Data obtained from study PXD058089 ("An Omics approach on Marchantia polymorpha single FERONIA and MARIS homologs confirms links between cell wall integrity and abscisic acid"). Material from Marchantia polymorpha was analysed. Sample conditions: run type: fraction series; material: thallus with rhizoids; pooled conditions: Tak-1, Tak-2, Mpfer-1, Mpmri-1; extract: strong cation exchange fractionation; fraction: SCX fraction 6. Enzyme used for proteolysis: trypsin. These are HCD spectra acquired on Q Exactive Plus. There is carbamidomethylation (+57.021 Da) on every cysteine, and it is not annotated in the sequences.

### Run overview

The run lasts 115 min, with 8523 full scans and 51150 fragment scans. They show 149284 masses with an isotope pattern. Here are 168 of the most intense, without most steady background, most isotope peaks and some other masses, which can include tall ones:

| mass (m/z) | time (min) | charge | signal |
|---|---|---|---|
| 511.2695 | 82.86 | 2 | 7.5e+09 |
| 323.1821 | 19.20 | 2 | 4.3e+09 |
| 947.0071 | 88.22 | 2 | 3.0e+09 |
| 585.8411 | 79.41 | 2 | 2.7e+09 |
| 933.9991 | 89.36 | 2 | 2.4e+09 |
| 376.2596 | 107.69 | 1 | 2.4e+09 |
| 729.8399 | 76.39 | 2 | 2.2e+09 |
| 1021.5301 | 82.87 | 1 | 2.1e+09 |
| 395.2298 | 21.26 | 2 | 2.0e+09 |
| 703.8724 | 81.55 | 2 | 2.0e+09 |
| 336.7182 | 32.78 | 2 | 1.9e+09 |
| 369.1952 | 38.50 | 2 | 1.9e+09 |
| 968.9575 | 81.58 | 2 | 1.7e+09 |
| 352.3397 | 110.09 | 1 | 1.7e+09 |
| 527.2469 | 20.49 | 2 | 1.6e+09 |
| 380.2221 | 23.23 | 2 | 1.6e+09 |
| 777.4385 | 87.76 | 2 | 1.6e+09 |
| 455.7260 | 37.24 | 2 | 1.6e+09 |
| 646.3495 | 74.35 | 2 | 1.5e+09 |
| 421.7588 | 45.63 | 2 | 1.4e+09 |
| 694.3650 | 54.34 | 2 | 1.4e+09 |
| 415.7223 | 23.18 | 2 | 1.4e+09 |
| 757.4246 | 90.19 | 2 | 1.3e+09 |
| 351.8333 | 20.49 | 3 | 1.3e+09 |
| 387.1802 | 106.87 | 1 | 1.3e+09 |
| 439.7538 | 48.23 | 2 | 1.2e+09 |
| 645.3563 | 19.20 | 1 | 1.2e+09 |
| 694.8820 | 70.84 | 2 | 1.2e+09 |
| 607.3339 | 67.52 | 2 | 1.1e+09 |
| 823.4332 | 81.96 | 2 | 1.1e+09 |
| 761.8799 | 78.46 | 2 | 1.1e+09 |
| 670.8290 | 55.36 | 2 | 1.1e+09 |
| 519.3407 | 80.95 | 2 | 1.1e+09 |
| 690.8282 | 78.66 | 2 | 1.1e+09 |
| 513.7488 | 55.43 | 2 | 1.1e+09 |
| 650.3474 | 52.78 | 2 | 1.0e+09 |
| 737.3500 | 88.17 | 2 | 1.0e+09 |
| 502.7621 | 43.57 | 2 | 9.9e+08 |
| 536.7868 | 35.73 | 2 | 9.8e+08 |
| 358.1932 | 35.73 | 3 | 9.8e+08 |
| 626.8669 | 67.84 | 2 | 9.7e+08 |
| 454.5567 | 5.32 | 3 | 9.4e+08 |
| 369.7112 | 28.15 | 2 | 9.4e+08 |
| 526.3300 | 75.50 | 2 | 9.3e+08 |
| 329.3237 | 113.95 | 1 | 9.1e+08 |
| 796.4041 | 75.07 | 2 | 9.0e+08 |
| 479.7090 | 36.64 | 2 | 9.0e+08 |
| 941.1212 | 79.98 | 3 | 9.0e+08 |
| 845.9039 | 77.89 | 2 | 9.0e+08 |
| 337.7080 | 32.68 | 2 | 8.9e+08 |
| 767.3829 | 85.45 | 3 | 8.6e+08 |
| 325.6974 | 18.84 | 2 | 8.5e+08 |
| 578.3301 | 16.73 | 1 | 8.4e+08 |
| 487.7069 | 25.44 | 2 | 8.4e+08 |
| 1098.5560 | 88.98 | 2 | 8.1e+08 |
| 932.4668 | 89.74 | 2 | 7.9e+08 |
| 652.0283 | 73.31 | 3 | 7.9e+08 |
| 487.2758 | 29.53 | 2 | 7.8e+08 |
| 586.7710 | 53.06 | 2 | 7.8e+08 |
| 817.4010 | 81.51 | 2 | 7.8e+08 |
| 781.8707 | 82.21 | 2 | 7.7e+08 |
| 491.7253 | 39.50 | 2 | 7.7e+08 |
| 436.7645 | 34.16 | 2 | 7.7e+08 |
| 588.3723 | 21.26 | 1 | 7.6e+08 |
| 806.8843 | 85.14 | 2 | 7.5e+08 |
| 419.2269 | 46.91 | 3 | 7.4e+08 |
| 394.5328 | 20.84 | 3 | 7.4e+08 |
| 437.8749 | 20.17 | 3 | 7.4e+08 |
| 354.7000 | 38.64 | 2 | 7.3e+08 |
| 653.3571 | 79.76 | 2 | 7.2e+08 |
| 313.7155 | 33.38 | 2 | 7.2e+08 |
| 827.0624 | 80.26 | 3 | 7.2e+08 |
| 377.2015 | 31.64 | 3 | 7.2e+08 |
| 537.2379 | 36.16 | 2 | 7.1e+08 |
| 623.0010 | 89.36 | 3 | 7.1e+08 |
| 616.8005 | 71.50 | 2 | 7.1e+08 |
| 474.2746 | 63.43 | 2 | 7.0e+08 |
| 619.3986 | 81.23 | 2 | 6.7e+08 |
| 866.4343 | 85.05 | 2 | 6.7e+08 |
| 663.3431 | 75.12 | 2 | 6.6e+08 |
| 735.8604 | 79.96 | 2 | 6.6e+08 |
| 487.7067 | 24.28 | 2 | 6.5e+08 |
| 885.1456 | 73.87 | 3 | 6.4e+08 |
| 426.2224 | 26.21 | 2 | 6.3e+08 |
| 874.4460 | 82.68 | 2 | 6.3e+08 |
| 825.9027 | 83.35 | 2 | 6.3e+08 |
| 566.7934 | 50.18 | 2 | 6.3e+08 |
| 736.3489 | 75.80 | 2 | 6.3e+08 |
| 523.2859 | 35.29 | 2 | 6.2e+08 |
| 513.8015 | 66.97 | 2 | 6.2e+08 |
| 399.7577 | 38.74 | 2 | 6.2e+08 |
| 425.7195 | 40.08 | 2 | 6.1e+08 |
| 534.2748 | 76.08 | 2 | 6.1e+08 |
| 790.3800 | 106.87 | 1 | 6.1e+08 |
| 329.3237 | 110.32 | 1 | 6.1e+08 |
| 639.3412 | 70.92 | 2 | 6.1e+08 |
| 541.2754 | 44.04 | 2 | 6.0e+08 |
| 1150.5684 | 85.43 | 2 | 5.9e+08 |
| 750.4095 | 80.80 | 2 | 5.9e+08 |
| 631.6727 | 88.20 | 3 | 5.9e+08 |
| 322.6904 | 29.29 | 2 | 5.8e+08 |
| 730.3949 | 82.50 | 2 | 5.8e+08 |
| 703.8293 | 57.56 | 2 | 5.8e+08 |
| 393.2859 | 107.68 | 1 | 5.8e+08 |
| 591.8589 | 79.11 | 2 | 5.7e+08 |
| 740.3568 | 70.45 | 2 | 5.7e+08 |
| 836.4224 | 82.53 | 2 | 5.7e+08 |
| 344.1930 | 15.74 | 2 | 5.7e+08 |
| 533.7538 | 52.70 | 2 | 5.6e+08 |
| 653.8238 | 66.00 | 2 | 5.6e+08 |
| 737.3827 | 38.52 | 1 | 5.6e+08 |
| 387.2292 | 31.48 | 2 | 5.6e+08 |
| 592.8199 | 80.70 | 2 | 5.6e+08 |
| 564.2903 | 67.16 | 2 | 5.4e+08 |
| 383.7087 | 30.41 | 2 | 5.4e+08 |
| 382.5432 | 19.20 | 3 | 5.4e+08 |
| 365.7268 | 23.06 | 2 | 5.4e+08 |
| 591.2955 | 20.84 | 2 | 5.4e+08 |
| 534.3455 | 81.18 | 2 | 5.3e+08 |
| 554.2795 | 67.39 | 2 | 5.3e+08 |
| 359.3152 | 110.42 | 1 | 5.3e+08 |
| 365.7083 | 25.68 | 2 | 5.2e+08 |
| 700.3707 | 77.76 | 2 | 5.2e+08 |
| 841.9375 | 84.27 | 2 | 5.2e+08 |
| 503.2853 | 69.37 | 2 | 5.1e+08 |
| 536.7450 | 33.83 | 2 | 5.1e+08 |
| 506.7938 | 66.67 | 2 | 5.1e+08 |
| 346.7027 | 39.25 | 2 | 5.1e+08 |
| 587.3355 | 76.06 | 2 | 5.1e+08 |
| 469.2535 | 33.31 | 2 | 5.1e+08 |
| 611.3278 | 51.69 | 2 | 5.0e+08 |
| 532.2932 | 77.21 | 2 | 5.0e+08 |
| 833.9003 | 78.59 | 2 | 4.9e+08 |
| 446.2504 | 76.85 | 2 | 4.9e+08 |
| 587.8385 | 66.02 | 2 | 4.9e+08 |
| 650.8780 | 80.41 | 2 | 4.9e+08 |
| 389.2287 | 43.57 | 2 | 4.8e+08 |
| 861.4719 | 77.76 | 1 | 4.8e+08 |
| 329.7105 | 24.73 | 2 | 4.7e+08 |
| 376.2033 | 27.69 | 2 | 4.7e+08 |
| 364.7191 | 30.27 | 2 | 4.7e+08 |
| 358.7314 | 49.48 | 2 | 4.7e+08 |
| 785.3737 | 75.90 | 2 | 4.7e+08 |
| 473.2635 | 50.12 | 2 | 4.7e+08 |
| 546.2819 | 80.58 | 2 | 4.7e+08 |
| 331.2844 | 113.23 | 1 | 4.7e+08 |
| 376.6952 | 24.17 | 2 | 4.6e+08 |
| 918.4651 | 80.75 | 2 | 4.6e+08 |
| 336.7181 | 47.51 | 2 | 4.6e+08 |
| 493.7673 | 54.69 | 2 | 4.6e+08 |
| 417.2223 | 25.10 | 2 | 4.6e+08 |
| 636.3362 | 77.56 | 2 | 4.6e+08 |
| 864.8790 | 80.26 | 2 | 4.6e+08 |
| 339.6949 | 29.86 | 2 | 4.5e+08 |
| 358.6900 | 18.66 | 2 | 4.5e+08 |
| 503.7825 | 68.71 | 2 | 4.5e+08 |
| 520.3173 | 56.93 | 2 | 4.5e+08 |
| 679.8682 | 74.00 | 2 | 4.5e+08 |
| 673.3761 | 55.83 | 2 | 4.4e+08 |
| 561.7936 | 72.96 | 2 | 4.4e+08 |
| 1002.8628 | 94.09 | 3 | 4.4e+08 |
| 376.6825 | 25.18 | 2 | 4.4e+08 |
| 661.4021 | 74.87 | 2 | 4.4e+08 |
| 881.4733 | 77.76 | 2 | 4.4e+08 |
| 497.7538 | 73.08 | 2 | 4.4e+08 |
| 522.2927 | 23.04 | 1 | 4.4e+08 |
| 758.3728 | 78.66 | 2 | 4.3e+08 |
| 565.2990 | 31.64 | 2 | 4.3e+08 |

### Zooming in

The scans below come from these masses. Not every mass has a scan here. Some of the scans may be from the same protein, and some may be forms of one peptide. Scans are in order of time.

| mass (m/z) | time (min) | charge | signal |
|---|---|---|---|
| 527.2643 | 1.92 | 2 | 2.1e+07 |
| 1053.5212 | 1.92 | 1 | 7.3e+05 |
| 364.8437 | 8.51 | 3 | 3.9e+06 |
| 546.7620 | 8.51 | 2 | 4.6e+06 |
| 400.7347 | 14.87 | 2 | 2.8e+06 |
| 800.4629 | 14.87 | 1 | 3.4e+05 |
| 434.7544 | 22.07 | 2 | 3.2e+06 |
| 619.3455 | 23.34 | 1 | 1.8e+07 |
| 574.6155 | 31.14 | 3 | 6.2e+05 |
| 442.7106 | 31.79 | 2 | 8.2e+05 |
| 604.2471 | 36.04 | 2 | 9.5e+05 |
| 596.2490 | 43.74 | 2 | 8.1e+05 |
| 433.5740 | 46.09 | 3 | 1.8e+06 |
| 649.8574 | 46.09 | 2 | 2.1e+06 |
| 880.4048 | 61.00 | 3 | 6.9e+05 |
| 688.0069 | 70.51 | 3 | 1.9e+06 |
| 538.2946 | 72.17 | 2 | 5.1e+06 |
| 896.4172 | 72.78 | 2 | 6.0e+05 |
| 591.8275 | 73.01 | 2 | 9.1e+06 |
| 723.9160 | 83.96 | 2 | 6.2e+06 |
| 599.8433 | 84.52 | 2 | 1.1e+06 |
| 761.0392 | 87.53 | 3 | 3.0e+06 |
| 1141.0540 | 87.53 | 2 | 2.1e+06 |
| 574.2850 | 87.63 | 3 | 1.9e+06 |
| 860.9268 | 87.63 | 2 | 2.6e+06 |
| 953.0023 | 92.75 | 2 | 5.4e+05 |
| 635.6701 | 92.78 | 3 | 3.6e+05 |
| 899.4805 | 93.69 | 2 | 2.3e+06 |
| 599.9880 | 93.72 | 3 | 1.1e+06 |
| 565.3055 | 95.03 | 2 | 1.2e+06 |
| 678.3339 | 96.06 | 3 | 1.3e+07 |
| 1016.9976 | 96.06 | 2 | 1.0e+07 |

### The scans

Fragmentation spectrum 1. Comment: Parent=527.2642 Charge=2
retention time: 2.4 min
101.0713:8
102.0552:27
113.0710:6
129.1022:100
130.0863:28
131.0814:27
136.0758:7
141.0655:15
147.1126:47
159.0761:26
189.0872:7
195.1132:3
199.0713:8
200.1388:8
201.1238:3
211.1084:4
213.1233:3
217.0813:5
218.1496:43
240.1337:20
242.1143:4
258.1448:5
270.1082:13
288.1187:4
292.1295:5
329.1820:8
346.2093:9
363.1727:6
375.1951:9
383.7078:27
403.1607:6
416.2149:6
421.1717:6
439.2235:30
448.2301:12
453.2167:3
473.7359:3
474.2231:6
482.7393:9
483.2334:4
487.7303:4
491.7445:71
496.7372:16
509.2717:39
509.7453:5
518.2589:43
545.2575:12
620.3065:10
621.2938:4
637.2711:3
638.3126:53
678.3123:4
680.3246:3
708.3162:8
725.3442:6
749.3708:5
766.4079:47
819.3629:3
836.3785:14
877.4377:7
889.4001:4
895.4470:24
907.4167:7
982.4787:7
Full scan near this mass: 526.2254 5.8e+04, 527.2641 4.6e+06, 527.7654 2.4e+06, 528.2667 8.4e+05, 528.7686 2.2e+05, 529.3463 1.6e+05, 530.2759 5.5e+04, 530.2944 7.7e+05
Leading candidate: SLQSEKSM(ox)K (prob. 95%)
Ions assigned:
- 147.1126: y1
- 509.2717: y4
- 638.3126: y5
- 725.3442: y6
- 363.1727: y6++
- 201.1238: b2
- 329.1820: b3
- 416.2149: b4
- 545.2575: b5
- 907.4167: b8
- 129.1022: y1-H2O
- 130.0863: y1-NH3
- 620.3065: y5-H2O
- 621.2938: y5-NH3
- 708.3162: y6-NH3
- 836.3785: y7-NH3
- 889.4001: b8-H2O
- 518.2589: prec-H2O++
- 101.0713: immonium Q
- 102.0552: immonium E

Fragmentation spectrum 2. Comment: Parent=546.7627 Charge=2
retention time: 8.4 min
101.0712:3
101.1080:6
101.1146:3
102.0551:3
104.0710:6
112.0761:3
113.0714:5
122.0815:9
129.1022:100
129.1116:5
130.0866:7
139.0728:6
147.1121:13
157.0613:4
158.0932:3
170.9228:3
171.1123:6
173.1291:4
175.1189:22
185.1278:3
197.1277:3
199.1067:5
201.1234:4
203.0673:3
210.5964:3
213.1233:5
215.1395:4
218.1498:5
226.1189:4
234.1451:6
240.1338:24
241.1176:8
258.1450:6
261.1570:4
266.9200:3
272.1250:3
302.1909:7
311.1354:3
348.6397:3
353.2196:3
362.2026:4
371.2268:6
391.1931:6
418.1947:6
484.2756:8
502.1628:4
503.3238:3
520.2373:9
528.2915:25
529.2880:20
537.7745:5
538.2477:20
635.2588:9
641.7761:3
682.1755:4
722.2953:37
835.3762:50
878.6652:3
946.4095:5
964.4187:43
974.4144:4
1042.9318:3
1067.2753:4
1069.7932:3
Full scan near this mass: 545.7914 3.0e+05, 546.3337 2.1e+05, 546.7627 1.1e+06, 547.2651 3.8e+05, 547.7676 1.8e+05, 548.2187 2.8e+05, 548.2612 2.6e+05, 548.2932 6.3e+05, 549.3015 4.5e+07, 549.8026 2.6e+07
Leading candidate: KEISDETDR (prob. 99%)
Ions assigned:
- 175.1189: y1
- 391.1931: y3
- 520.2373: y4
- 635.2588: y5
- 722.2953: y6
- 835.3762: y7
- 418.1947: y7++
- 964.4187: y8
- 258.1450: b2
- 371.2268: b3
- 158.0932: y1-NH3
- 946.4095: y8-H2O
- 240.1338: b2-H2O
- 241.1176: b2-NH3
- 353.2196: b3-H2O
- 101.1080: a1
- 538.2477: prec-NH3++
- 173.1291: int. IS-CO
- 201.1234: int. IS
- 203.0673: int. SD
- 102.0551: immonium E

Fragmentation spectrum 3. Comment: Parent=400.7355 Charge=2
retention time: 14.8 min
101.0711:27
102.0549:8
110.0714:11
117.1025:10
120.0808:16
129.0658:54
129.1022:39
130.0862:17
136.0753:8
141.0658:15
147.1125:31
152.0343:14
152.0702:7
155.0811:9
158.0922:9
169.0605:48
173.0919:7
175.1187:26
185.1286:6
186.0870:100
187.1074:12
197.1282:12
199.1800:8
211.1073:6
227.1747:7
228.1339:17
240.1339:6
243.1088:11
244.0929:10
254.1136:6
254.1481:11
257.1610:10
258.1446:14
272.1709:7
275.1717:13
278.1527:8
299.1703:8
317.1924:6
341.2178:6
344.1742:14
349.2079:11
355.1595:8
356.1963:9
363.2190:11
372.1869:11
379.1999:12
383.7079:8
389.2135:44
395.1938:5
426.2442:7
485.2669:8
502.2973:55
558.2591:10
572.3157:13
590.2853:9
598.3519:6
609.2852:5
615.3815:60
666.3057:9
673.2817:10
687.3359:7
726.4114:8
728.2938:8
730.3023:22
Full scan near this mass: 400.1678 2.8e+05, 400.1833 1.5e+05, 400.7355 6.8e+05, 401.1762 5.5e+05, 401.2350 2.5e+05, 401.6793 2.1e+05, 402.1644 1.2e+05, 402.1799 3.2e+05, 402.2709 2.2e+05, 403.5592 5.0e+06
Leading candidate: GQILNQK (prob. 99%)
Ions assigned:
- 147.1125: y1
- 275.1717: y2
- 389.2135: y3
- 502.2973: y4
- 615.3815: y5
- 186.0870: b2
- 299.1703: b3
- 129.1022: y1-H2O
- 130.0862: y1-NH3
- 257.1610: y2-H2O
- 258.1446: y2-NH3
- 372.1869: y3-NH3
- 485.2669: y4-NH3
- 598.3519: y5-NH3
- 726.4114: y6-NH3
- 169.0605: b2-NH3
- 158.0922: a2
- 199.1800: int. IL-CO
- 227.1747: int. IL
- 228.1339: int. LN
- 243.1088: int. NQ
- 341.2178: int. ILN
- 101.0711: immonium Q
Likely interfering peptide: AGDYTM(ox)K, 2+, precursor 401.18. Ions: b2 129.0658, b3 244.0929, y3 395.1938, y4 558.2591, y5 673.2817, y6 730.3023

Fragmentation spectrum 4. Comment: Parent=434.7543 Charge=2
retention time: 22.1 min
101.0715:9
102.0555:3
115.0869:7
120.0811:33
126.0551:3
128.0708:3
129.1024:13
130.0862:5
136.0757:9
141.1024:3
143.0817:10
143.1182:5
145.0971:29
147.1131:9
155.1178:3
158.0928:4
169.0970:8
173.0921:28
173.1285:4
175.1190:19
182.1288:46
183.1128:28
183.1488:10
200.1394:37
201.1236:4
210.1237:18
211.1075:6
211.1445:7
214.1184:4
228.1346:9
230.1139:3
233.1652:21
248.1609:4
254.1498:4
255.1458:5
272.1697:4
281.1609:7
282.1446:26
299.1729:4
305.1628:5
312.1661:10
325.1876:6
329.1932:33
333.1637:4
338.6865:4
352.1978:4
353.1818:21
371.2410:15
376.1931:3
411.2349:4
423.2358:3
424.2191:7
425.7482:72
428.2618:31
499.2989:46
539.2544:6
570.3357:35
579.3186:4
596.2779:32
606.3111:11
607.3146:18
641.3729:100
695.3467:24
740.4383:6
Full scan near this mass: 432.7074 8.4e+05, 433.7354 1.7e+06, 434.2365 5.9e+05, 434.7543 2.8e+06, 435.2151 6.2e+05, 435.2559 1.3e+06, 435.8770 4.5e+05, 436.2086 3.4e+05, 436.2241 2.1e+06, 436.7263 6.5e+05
Leading candidate: QVAAAVGPR (prob. 99%)
Ions assigned:
- 175.1190: y1
- 272.1697: y2
- 329.1932: y3
- 428.2618: y4
- 499.2989: y5
- 570.3357: y6
- 641.3729: y7
- 740.4383: y8
- 228.1346: b2
- 299.1729: b3
- 158.0928: y1-NH3
- 255.1458: y2-NH3
- 312.1661: y3-NH3
- 411.2349: y4-NH3
- 210.1237: b2-H2O
- 211.1075: b2-NH3
- 281.1609: b3-H2O
- 282.1446: b3-NH3
- 352.1978: b4-H2O
- 353.1818: b4-NH3
- 423.2358: b5-H2O
- 424.2191: b5-NH3
- 101.0715: a1
- 200.1394: a2
- 425.7482: prec-H2O++
- 115.0869: int. AA-CO
- 143.0817: int. AA
- 214.1184: int. AAA
- 254.1498: int. VGP
- 325.1876: int. AVGP

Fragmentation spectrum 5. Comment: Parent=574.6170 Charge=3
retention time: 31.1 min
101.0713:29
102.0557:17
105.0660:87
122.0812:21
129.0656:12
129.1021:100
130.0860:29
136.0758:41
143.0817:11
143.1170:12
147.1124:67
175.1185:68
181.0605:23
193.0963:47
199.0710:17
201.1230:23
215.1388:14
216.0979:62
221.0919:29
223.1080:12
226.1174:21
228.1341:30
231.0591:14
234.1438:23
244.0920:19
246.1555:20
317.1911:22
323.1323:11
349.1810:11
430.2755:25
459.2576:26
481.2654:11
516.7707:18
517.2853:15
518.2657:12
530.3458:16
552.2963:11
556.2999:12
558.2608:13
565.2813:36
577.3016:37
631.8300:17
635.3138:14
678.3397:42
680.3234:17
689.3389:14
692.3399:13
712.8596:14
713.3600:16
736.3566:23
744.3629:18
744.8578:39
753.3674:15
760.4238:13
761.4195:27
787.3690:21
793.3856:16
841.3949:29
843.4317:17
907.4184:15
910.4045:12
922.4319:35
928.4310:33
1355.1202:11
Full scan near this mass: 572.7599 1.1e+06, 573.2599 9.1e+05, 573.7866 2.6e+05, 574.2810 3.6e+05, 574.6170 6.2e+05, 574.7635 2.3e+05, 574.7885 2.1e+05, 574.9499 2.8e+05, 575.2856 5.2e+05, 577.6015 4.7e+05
Leading candidate: SQQDINKNTDM(ox)LAAR as its M+1 isotope (prob. 99%)
Ions assigned:
- 175.1185: y1
- 246.1555: y2
- 317.1911: y3
- 430.2755: y4
- 577.3016: y5
- 692.3399: y6
- 793.3856: y7
- 907.4184: y8
- 518.2657: y9++
- 631.8300: y11++
- 689.3389: y12++
- 753.3674: y13++
- 216.0979: b2
- 928.4310: b8
- 843.4317: y8-CH4SO
- 744.3629: y13-H2O++
- 744.8578: y13-NH3++
- 199.0710: b2-NH3
- 101.0713: immonium Q

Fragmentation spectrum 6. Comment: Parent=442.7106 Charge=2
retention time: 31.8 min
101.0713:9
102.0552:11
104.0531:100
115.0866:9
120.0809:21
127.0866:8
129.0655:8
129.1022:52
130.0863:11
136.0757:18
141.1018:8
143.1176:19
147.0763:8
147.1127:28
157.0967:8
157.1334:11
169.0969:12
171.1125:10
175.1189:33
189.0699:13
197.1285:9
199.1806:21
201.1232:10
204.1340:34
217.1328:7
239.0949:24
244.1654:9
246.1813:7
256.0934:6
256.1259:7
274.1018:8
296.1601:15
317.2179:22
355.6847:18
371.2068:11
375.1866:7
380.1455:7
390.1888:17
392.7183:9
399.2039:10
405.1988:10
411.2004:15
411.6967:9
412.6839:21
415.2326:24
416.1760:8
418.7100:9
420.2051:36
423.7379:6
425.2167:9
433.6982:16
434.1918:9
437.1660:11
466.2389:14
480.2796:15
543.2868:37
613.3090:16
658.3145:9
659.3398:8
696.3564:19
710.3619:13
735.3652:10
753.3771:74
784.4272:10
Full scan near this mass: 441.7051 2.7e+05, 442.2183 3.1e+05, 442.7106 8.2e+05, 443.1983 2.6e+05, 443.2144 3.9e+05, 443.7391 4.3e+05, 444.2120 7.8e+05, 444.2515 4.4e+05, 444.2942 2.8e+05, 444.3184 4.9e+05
Leading candidate: MGSEYLGK (prob. 90%)
Ions assigned:
- 147.1127: y1
- 204.1340: y2
- 317.2179: y3
- 480.2796: y4
- 696.3564: y6
- 753.3771: y7
- 189.0699: b2
- 129.1022: y1-H2O
- 130.0863: y1-NH3
- 296.1601: y5-H2O++
- 735.3652: y7-H2O
- 256.0934: int. GSE-H2O
- 274.1018: int. GSE
- 380.1455: int. SEY
- 437.1660: int. GSEY
- 102.0552: immonium E
- 104.0531: immonium M
- 136.0757: immonium Y

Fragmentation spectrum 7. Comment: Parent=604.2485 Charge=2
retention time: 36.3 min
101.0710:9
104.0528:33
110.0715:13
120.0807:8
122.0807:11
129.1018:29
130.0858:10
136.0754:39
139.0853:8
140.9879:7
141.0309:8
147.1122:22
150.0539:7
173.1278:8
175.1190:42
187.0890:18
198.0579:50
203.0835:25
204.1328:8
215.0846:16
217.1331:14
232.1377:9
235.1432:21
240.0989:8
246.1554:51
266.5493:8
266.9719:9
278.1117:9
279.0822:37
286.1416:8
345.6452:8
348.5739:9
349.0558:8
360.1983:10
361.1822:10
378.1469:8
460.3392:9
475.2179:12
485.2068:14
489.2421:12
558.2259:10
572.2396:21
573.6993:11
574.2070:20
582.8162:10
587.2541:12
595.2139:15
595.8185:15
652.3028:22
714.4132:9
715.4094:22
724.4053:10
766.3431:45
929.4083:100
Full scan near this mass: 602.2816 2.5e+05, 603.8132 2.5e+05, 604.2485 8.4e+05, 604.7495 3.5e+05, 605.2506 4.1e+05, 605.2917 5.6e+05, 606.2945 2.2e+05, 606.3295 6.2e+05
Leading candidate: M(ox)MYNYQDAR (prob. 60%); MM(ox)YNYQDAR (prob. 40%)
Positional isomers that this scan does not fully resolve.
Ions assigned (first sequence):
- 175.1190: y1
- 246.1554: y2
- 361.1822: y3
- 489.2421: y4
- 652.3028: y5
- 766.3431: y6
- 929.4083: y7
- 279.0822: b2
- 215.0846: b2-CH4SO
- 378.1469: b3-CH4SO
- 278.1117: int. YN
- 101.0710: immonium Q
- 104.0528: immonium M
- 136.0754: immonium Y

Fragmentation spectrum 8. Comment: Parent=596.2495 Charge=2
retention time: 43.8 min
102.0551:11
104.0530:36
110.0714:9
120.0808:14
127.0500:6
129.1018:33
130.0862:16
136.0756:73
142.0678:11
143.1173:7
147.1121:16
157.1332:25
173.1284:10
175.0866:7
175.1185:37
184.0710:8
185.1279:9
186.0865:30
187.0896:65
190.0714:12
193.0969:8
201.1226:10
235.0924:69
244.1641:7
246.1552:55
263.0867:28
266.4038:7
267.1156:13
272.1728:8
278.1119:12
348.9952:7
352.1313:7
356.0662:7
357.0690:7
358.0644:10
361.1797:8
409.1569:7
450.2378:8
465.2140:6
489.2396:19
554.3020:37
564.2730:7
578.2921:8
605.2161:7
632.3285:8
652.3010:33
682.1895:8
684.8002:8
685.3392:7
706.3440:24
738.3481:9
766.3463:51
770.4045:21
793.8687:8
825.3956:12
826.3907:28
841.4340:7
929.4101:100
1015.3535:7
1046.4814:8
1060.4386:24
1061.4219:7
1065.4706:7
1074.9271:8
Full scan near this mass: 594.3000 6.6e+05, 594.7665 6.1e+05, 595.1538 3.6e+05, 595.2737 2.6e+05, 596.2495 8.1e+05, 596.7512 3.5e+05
Leading candidate: MMYNYQDAR (prob. 99%)
Ions assigned:
- 175.1185: y1
- 246.1552: y2
- 361.1797: y3
- 489.2396: y4
- 652.3010: y5
- 766.3463: y6
- 929.4101: y7
- 465.2140: y7++
- 1060.4386: y8
- 263.0867: b2
- 235.0924: a2
- 278.1119: int. YN
- 104.0530: immonium M
- 136.0756: immonium Y

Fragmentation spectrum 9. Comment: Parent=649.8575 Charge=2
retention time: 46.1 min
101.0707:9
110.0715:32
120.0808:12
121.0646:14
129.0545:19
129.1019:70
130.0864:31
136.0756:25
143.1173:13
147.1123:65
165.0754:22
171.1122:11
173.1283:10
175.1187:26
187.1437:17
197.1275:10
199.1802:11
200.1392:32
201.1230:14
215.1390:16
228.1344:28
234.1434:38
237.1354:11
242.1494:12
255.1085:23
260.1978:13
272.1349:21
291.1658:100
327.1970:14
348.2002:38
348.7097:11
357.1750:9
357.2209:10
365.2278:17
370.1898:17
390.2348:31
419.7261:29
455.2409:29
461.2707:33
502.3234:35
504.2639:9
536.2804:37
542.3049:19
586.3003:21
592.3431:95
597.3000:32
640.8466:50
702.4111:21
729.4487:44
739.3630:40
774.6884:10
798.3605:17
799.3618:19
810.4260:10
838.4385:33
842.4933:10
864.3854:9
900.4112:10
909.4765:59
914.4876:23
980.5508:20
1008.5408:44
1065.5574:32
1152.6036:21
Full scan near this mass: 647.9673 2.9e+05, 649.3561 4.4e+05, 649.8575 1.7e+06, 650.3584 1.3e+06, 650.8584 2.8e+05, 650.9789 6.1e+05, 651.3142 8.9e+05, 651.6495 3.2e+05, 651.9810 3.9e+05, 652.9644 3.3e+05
Leading candidate: DRIPDAAVAVGSK (prob. 99%)
Ions assigned:
- 147.1123: y1
- 234.1434: y2
- 291.1658: y3
- 390.2348: y4
- 461.2707: y5
- 702.4111: y8
- 914.4876: y10
- 592.3431: y12++
- 272.1349: b2
- 597.3000: b5
- 739.3630: b7
- 370.1898: b7++
- 838.4385: b8
- 419.7261: b8++
- 909.4765: b9
- 455.2409: b9++
- 1008.5408: b10
- 1065.5574: b11
- 1152.6036: b12
- 129.1019: y1-H2O
- 130.0864: y1-NH3
- 255.1085: b2-NH3
- 357.2209: a3
- 980.5508: a10
- 640.8466: prec-H2O++
- 143.1173: int. AV-CO
- 171.1122: int. AV
- 228.1344: int. AVG
- 242.1494: int. AAV
- 357.1750: int. DAAV

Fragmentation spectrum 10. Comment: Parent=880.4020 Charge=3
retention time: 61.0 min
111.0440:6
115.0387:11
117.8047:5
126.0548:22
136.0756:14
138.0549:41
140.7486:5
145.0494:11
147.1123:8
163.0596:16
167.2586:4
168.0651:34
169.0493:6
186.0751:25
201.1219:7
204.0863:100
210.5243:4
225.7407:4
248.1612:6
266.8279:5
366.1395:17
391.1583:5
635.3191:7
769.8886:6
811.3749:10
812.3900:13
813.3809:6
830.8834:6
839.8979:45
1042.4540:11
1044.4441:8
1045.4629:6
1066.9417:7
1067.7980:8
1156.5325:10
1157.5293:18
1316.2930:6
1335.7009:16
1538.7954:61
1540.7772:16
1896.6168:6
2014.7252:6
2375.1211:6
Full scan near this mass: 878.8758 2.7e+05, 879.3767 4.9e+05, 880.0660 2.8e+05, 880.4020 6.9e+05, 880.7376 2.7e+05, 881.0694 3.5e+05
Leading candidate: unassigned

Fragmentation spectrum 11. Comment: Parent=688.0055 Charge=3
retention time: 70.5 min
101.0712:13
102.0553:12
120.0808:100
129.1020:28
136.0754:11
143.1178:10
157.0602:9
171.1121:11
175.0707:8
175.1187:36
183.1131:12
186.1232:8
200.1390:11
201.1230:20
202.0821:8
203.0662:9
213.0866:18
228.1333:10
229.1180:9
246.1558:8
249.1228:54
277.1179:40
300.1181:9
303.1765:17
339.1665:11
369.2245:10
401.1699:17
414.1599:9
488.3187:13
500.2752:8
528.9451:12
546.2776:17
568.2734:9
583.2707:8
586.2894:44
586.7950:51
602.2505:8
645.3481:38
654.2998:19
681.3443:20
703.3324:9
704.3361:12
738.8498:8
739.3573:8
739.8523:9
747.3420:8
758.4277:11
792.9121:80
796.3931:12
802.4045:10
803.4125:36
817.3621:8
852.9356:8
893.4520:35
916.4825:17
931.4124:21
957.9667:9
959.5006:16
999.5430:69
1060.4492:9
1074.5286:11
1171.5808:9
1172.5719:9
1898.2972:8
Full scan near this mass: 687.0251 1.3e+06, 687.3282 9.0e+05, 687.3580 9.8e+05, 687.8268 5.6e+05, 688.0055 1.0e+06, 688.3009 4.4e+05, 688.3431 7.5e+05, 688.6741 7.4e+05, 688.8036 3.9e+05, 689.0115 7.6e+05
Leading candidate: FESNPTSDGKPVDAESLLR (prob. 90%)
Ions assigned:
- 175.1187: y1
- 488.3187: y4
- 803.4125: y7
- 999.5430: y9
- 500.2752: y9++
- 792.9121: y15++
- 893.4520: y17++
- 957.9667: y18++
- 277.1179: b2
- 249.1228: a2
- 175.0707: int. SD-CO
- 183.1131: int. SL-H2O
- 186.1232: int. GK
- 201.1230: int. SL
- 202.0821: int. SN
- 203.0662: int. SD
- 102.0553: immonium E
- 120.0808: immonium F

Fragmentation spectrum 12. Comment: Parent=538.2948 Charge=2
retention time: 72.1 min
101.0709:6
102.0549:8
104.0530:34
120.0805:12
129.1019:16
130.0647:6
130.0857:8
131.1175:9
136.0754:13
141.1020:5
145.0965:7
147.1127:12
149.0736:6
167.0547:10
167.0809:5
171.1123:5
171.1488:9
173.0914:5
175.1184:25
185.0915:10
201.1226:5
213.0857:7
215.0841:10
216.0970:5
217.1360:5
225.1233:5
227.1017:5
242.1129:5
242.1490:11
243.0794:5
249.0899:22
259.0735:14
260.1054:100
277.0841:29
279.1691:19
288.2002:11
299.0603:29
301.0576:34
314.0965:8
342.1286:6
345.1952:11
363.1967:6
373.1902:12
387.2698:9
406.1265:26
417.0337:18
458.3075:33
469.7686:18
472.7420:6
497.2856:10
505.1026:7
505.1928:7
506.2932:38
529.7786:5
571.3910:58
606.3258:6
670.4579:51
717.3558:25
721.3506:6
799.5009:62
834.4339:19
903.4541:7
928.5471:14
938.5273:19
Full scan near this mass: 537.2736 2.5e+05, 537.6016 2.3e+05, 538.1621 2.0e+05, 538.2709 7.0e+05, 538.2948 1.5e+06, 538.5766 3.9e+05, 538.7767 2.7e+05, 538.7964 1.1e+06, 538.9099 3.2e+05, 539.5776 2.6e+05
Leading candidate: M(ox)EEVLAVLR (prob. 99%)
Ions assigned:
- 175.1184: y1
- 288.2002: y2
- 387.2698: y3
- 458.3075: y4
- 571.3910: y5
- 670.4579: y6
- 799.5009: y7
- 928.5471: y8
- 277.0841: b2
- 406.1265: b3
- 505.1928: b4
- 213.0857: b2-CH4SO
- 259.0735: b2-H2O
- 342.1286: b3-CH4SO
- 249.0899: a2
- 506.2932: prec-CH4SO++
- 529.7786: prec-NH3++
- 102.0549: immonium E
- 104.0530: immonium M

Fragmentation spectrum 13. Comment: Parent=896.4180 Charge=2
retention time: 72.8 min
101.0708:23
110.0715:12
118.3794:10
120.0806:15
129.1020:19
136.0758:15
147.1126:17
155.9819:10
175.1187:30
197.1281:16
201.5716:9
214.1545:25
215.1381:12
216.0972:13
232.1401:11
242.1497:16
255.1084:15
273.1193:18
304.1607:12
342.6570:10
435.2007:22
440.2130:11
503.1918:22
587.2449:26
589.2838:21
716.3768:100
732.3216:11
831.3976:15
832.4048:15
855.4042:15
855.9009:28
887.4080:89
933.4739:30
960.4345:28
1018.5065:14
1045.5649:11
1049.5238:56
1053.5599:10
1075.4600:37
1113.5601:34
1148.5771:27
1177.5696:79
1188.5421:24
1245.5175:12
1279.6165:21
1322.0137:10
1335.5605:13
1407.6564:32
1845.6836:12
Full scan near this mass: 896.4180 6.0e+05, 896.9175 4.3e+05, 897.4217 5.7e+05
Leading candidate: QLSQM(ox)LDEDPALMER (prob. 99%)
Ions assigned:
- 175.1187: y1
- 304.1607: y2
- 435.2007: y3
- 716.3768: y6
- 831.3976: y7
- 960.4345: y8
- 1075.4600: y9
- 1188.5421: y10
- 732.3216: y12++
- 242.1497: b2
- 440.2130: b4-NH3
- 587.2449: b5-NH3
- 101.0708: a1
- 214.1545: a2
- 887.4080: prec-H2O++
- 216.0972: int. SQ
- 832.4048: y7 isotope

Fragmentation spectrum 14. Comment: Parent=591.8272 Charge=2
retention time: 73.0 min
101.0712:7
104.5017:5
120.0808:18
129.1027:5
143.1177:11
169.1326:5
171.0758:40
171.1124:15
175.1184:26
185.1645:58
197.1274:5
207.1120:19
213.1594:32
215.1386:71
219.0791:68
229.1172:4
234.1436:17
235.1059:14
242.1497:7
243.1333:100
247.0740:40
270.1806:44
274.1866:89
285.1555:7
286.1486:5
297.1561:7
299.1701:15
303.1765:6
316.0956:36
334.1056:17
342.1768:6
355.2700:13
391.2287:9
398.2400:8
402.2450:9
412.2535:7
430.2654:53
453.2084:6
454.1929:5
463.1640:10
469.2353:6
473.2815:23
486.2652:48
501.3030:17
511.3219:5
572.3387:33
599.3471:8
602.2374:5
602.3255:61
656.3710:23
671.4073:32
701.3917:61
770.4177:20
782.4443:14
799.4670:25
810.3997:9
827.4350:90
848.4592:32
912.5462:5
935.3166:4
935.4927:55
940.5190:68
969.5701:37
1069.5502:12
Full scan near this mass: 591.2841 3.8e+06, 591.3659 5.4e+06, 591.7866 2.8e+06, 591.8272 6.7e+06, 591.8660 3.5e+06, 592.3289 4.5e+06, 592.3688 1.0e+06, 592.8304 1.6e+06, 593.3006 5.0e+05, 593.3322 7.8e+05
Leading candidate: IEIGNGLPDVR (prob. 99%)
Ions assigned:
- 175.1184: y1
- 274.1866: y2
- 486.2652: y4
- 599.3471: y5
- 656.3710: y6
- 770.4177: y7
- 827.4350: y8
- 940.5190: y9
- 243.1333: b2
- 469.2353: y4-NH3
- 215.1386: a2
- 285.1555: int. IGN
- 342.1768: int. IGNG
Likely interfering peptide: VLGLQVAAPVSK, 2+, precursor 591.37. Ions: b2 213.1594, y2 234.1436, b3 270.1806, y4 430.2654, y5 501.3030, b5 511.3219, y6 572.3387, y7 671.4073, y8 799.4670, y9 912.5462, y10 969.5701

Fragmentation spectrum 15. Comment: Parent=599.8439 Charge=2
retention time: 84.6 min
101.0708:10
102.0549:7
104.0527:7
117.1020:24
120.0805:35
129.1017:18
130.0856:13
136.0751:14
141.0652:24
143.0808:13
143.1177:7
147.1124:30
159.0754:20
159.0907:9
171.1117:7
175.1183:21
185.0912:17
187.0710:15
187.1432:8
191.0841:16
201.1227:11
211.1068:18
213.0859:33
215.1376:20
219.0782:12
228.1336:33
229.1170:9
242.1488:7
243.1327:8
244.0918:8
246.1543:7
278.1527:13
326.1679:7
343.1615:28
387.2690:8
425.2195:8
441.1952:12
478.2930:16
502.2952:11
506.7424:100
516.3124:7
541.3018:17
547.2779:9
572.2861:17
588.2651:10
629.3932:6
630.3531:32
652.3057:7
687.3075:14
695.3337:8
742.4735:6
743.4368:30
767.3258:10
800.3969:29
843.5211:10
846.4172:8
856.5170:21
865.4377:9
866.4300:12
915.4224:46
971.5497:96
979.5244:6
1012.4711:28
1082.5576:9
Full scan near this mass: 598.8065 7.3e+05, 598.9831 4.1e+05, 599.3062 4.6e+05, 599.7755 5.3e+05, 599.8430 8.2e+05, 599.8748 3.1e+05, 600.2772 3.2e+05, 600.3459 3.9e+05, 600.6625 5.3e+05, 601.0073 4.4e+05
Leading candidate: VQDLLQDLVR (prob. 99%)
Ions assigned:
- 175.1183: y1
- 387.2690: y3
- 502.2952: y4
- 630.3531: y5
- 743.4368: y6
- 856.5170: y7
- 971.5497: y8
- 228.1336: b2
- 343.1615: b3
- 541.3018: y9-H2O++
- 211.1068: b2-NH3
- 101.0708: immonium Q

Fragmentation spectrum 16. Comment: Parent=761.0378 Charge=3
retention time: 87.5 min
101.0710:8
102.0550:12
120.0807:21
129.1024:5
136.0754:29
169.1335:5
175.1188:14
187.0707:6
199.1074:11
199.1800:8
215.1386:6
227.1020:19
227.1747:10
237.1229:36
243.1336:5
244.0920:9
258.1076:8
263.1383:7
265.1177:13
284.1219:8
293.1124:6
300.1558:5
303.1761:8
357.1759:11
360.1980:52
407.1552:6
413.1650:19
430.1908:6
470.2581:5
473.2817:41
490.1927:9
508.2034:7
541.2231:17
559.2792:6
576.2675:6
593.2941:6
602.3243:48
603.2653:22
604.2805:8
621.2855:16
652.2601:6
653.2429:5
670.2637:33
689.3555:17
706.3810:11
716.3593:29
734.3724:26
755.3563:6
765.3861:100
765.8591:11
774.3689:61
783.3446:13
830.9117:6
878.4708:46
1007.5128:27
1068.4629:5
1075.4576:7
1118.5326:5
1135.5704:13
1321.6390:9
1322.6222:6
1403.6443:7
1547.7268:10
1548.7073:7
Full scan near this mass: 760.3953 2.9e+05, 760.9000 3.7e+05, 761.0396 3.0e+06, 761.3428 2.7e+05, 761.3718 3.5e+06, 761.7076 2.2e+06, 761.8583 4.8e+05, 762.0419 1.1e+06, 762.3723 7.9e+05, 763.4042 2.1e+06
Leading candidate: TYGGELLPEGEQELYELGQR (prob. 99%)
Ions assigned:
- 175.1188: y1
- 303.1761: y2
- 360.1980: y3
- 473.2817: y4
- 602.3243: y5
- 765.3861: y6
- 878.4708: y7
- 1007.5128: y8
- 1135.5704: y9
- 1321.6390: y11
- 1547.7268: y13
- 774.3689: y13++
- 830.9117: y14++
- 265.1177: b2
- 508.2034: b5
- 621.2855: b6
- 734.3724: b7
- 559.2792: y9-H2O++
- 765.8591: y13-NH3++
- 490.1927: b5-H2O
- 716.3593: b7-H2O
- 237.1229: a2
- 593.2941: a6
- 755.3563: prec-NH3+++
- 187.0707: int. GE
- 199.1074: int. PE-CO
- 199.1800: int. LL-CO
- 215.1386: int. EL-CO
- 227.1020: int. PE
- 227.1747: int. LL
- 243.1336: int. EL
- 244.0920: int. GGE
- 258.1076: int. EQ
- 284.1219: int. PEG
- 293.1124: int. YE
- 300.1558: int. GEL
- 357.1759: int. GGEL
- 407.1552: int. YGGE
- 413.1650: int. PEGE
- 541.2231: int. PEGEQ
- 670.2637: int. PEGEQE
- 101.0710: immonium Q
- 102.0550: immonium E
- 136.0754: immonium Y

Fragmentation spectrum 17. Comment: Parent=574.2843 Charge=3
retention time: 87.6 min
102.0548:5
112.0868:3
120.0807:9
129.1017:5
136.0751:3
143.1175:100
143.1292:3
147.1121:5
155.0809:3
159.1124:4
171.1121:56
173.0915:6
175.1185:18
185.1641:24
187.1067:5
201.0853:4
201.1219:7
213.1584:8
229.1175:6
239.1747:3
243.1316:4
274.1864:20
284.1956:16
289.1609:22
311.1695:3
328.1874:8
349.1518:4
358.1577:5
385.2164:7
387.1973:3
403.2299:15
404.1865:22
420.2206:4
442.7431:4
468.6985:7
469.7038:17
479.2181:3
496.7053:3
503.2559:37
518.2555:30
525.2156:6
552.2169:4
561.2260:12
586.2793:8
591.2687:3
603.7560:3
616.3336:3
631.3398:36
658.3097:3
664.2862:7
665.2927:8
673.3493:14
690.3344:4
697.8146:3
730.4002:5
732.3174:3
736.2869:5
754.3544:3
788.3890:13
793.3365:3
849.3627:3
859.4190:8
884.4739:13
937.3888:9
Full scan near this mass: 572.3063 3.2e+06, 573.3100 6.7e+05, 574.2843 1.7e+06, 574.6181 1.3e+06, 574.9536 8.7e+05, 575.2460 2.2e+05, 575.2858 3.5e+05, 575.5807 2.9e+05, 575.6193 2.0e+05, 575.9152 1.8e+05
Leading candidate: VSNFLETAADGLVDGGR (prob. 90%)
Ions assigned:
- 175.1185: y1
- 289.1609: y3
- 404.1865: y4
- 503.2559: y5
- 616.3336: y6
- 673.3493: y7
- 788.3890: y8
- 859.4190: y9
- 187.1067: b2
- 690.3344: b6
- 243.1316: y5-H2O++
- 159.1124: a2
- 328.1874: int. LVD
- 349.1518: int. SNF
- 102.0548: immonium E
- 112.0868: immonium R-NH3
- 120.0807: immonium F

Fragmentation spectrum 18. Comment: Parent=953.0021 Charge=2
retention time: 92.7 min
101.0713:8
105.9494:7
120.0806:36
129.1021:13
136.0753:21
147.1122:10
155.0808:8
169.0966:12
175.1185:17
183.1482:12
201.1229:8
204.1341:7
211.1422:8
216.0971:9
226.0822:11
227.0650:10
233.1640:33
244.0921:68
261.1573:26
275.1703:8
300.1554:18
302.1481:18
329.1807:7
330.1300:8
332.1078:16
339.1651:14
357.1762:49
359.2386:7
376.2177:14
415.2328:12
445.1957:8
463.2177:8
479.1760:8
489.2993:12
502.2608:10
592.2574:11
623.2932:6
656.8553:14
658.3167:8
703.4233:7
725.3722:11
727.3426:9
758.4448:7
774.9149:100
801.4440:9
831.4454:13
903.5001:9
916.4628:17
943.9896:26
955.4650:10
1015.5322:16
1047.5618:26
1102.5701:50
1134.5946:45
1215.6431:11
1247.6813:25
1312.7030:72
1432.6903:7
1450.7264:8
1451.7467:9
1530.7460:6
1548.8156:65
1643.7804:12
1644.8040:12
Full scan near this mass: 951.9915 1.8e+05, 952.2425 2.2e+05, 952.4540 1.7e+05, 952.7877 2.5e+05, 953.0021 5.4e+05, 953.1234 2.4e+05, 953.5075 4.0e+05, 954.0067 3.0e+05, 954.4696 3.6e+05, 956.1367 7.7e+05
Leading candidate: QDIPGFLSGSAETILTAGK (prob. 99%)
Ions assigned:
- 147.1122: y1
- 204.1341: y2
- 275.1703: y3
- 376.2177: y4
- 489.2993: y5
- 703.4233: y7
- 903.5001: y9
- 1047.5618: y11
- 1134.5946: y12
- 1247.6813: y13
- 1548.8156: y16
- 774.9149: y16++
- 831.4454: y17++
- 244.0921: b2
- 357.1762: b3
- 658.3167: b6
- 129.1021: y1-H2O
- 226.0822: b2-H2O
- 227.0650: b2-NH3
- 339.1651: b3-H2O
- 101.0713: a1
- 216.0971: a2
- 329.1807: a3
- 943.9896: prec-H2O++
- 155.0808: int. PG
- 183.1482: int. IP-CO
- 201.1229: int. LS
- 211.1422: int. IP
- 302.1481: int. PGF
- 415.2328: int. IPGF
- 502.2608: int. PGFLS
- 120.0806: immonium F
Likely interfering peptide: FLSDEPISVDELEAAIR, 2+, precursor 952.49. Ions: y1 175.1185, b2 261.1573, y3 359.2386, b4 463.2177, b5 592.2574, y7 801.4440, y9 1015.5322, y10 1102.5701, y12 1312.7030

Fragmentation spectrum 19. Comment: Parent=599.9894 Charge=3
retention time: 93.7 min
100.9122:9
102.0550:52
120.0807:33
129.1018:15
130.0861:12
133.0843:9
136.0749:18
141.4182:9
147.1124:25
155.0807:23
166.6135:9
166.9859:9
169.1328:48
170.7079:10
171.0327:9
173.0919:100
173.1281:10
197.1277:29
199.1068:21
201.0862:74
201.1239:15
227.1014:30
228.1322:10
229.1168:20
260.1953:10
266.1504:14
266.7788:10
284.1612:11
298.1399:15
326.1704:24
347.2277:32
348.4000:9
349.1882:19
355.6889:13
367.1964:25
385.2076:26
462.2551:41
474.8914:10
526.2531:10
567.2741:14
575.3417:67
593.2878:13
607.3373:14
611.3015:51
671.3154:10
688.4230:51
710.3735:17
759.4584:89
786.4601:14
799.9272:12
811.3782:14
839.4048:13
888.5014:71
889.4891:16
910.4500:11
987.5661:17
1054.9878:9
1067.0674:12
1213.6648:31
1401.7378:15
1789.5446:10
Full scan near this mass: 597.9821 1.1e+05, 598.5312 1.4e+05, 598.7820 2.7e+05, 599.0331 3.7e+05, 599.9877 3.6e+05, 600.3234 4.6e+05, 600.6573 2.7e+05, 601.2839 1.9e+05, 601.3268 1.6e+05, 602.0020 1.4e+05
Leading candidate: AEPVSTPEVEALLDSIK (prob. 99%)
Ions assigned:
- 147.1124: y1
- 260.1953: y2
- 347.2277: y3
- 462.2551: y4
- 575.3417: y5
- 688.4230: y6
- 759.4584: y7
- 888.5014: y8
- 987.5661: y9
- 1213.6648: y11
- 607.3373: y11++
- 1401.7378: y13
- 201.0862: b2
- 298.1399: b3
- 811.3782: b8
- 910.4500: b9
- 129.1018: y1-H2O
- 130.0861: y1-NH3
- 567.2741: b6-H2O
- 173.0919: a2
- 169.1328: int. PV-CO
- 173.1281: int. SI-CO
- 197.1277: int. PV
- 199.1068: int. TP
- 201.1239: int. SI
- 227.1014: int. EP
- 229.1168: int. EV
- 266.1504: int. PVS-H2O
- 284.1612: int. PVS
- 326.1704: int. EPV
- 385.2076: int. PVST
- 526.2531: int. PEVEA
- 611.3015: int. PVSTPE
- 102.0550: immonium E

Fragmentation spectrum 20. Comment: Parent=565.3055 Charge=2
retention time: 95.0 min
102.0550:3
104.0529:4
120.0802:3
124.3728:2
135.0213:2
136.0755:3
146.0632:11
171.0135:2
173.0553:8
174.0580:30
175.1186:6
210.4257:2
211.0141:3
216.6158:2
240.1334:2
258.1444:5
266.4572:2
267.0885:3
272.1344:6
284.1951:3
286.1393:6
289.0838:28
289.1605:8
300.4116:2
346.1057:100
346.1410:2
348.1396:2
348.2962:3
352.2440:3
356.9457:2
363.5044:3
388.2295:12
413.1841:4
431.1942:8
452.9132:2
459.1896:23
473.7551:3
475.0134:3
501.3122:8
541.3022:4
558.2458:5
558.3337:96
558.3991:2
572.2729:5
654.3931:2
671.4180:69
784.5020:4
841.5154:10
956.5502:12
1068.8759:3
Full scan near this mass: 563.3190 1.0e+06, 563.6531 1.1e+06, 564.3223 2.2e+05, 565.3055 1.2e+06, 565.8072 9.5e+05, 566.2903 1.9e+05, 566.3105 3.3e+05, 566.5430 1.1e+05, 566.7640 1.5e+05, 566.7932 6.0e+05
Leading candidate: (ac)-MDGLIGLVNR (prob. 99%)
Ions assigned:
- 175.1186: y1
- 289.1605: y2
- 388.2295: y3
- 501.3122: y4
- 558.3337: y5
- 671.4180: y6
- 784.5020: y7
- 841.5154: y8
- 956.5502: y9
- 174.0580: b1
- 289.0838: b2
- 346.1057: b3
- 459.1896: b4
- 572.2729: b5
- 272.1344: y2-NH3
- 541.3022: y5-NH3
- 654.3931: y6-NH3
- 146.0632: a1
- 431.1942: a4
- 173.0553: int. DG
- 284.1951: int. GLI
- 286.1393: int. DGL
- 104.0529: immonium M

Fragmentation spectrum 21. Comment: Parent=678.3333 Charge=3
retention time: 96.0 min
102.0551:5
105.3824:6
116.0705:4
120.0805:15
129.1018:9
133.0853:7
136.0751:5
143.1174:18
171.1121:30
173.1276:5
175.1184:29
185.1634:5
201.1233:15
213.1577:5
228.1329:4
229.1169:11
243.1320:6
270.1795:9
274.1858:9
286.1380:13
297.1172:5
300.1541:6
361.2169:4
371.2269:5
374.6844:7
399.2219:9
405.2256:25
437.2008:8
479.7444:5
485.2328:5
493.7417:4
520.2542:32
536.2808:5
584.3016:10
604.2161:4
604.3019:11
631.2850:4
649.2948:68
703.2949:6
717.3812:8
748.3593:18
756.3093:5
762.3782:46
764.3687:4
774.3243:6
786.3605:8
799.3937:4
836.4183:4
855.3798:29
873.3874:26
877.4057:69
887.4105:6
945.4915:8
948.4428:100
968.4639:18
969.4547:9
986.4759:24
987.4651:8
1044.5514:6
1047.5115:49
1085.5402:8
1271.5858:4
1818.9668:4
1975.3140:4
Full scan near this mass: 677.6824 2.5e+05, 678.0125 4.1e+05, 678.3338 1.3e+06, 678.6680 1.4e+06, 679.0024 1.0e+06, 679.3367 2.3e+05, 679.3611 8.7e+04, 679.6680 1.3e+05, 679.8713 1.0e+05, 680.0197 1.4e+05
Leading candidate: VAVEGQSDSIVADIEDMVR (prob. 99%)
Ions assigned:
- 175.1184: y1
- 274.1858: y2
- 405.2256: y3
- 520.2542: y4
- 649.2948: y5
- 762.3782: y6
- 877.4057: y7
- 948.4428: y8
- 1047.5115: y9
- 171.1121: b2
- 270.1795: b3
- 399.2219: b4
- 584.3016: b6
- 786.3605: b8
- 873.3874: b9
- 986.4759: b10
- 1085.5402: b11
- 631.2850: y5-H2O
- 855.3798: b9-H2O
- 968.4639: b10-H2O
- 969.4547: b10-NH3
- 143.1174: a2
- 371.2269: a4
- 173.1276: int. SI-CO
- 185.1634: int. IV-CO
- 201.1233: int. SI
- 213.1577: int. IV
- 229.1169: int. VE
- 243.1320: int. IE
- 286.1380: int. VEG
- 300.1541: int. AVE
- 102.0551: immonium E
Likely interfering peptide: GVTGLDDETVVEVLNEVSR, 3+, precursor 677.68. Ions: y3 361.2169, y5 604.3019, y6 717.3812, y8 945.4915, b10 987.4651

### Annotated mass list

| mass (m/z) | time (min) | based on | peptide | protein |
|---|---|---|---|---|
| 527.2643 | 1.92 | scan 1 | SLQSEKSM(ox)K | Multiple inositol polyphosphate phosphatase 1 (A0AAF6AKE1) |
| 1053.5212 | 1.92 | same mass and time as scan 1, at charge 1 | SLQSEKSM(ox)K | Multiple inositol polyphosphate phosphatase 1 (A0AAF6AKE1) |
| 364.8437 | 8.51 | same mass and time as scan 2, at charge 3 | KEISDETDR | Dynamin-related protein 1E (A0AAF6B8B5) |
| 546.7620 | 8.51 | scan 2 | KEISDETDR | Dynamin-related protein 1E (A0AAF6B8B5) |
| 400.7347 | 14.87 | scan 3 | GQILNQK | Methyltransferase (A0A176WLD1) |
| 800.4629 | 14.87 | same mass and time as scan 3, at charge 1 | GQILNQK | Methyltransferase (A0A176WLD1) |
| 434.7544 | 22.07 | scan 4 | QVAAAVGPR | Multiple inositol polyphosphate phosphatase 1 (A0AAF6AKE1) |
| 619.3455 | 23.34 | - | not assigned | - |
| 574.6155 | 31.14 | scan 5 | SQQDINKNTDM(ox)LAAR as its M+1 isotope | Dynamin-related protein 1E (A0AAF6B8B5) |
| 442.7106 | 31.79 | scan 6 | MGSEYLGK | Dynamin-related protein 1E (A0AAF6B8B5) |
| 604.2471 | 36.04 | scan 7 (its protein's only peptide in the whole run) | M(ox)MYNYQDAR (site uncertain) | AtTam37 zinc finger domain-containing protein (A0AAF6AZF2) (rests on one peptide) |
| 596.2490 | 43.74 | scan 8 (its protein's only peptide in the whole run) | MMYNYQDAR | AtTam37 zinc finger domain-containing protein (A0AAF6AZF2) (rests on one peptide) |
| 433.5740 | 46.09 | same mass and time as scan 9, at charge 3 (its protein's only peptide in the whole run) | DRIPDAAVAVGSK | Maspardin (A0A176VIW2) (rests on one peptide) |
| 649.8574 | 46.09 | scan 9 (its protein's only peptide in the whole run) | DRIPDAAVAVGSK | Maspardin (A0A176VIW2) (rests on one peptide) |
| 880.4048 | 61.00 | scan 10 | not assigned | - |
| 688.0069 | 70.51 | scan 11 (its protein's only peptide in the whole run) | FESNPTSDGKPVDAESLLR | Fe2OG dioxygenase domain-containing protein (A0A176VMT6) (rests on one peptide) |
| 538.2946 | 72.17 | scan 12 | M(ox)EEVLAVLR | Phosphoribosyl-AMP cyclohydrolase domain-containing protein (A0A176WIX5) |
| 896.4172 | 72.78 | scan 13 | QLSQM(ox)LDEDPALMER | Dynamin-related protein 1E (A0AAF6B8B5) |
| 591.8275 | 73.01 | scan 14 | IEIGNGLPDVR | Methyltransferase (A0A176WLD1) |
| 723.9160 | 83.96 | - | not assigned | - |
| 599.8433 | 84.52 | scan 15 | VQDLLQDLVR | Gamma-tubulin complex component (A0AAF6AN28) |
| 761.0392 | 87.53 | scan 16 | TYGGELLPEGEQELYELGQR | Multiple inositol polyphosphate phosphatase 1 (A0AAF6AKE1) |
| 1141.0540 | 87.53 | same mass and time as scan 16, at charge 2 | TYGGELLPEGEQELYELGQR | Multiple inositol polyphosphate phosphatase 1 (A0AAF6AKE1) |
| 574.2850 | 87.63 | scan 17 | VSNFLETAADGLVDGGR | Methyltransferase (A0A176WLD1) |
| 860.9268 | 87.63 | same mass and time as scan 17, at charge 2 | VSNFLETAADGLVDGGR | Methyltransferase (A0A176WLD1) |
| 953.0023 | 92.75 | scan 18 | QDIPGFLSGSAETILTAGK | Gamma-tubulin complex component (A0AAF6AN28) |
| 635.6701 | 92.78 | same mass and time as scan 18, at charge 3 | QDIPGFLSGSAETILTAGK | Gamma-tubulin complex component (A0AAF6AN28) |
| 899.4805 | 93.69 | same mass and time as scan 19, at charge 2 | AEPVSTPEVEALLDSIK | Phosphoribosyl-AMP cyclohydrolase domain-containing protein (A0A176WIX5) |
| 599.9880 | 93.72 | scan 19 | AEPVSTPEVEALLDSIK | Phosphoribosyl-AMP cyclohydrolase domain-containing protein (A0A176WIX5) |
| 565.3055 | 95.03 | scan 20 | (ac)-MDGLIGLVNR | Dynamin-related protein 1E (A0AAF6B8B5) |
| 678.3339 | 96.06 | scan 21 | VAVEGQSDSIVADIEDMVR | Dynamin-related protein 1E (A0AAF6B8B5) |
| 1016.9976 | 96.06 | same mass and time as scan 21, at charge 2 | VAVEGQSDSIVADIEDMVR | Dynamin-related protein 1E (A0AAF6B8B5) |

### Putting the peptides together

- Scans 1, 4 and 16: 3 peptides of Multiple inositol polyphosphate phosphatase 1 (Mp_1g01490, A0AAF6AKE1). These scans cover residues 121-140, 237-245 and 368-376 of its 510 residues.
- Scans 2, 5, 6, 13, 20 and 21: 6 peptides of Dynamin-related protein 1E (Mp_4g10080, A0AAF6B8B5). These scans cover residues 1-10, 105-113, 148-166, 243-257, 277-284 and 570-584 of its 646 residues.
- Scans 3, 14 and 17: 3 peptides of Methyltransferase (AXG93_3005s1130, A0A176WLD1). These scans cover residues 136-142, 223-233 and 307-323 of its 340 residues.
- Scans 12 and 19: 2 peptides of Phosphoribosyl-AMP cyclohydrolase domain-containing protein (AXG93_2912s1360, A0A176WIX5). These scans cover residues 78-94 and 280-288 of its 308 residues.
- Scans 15 and 18: 2 peptides of Gamma-tubulin complex component (Mp_1g08820, A0AAF6AN28). These scans cover residues 11-20 and 500-518 of its 941 residues.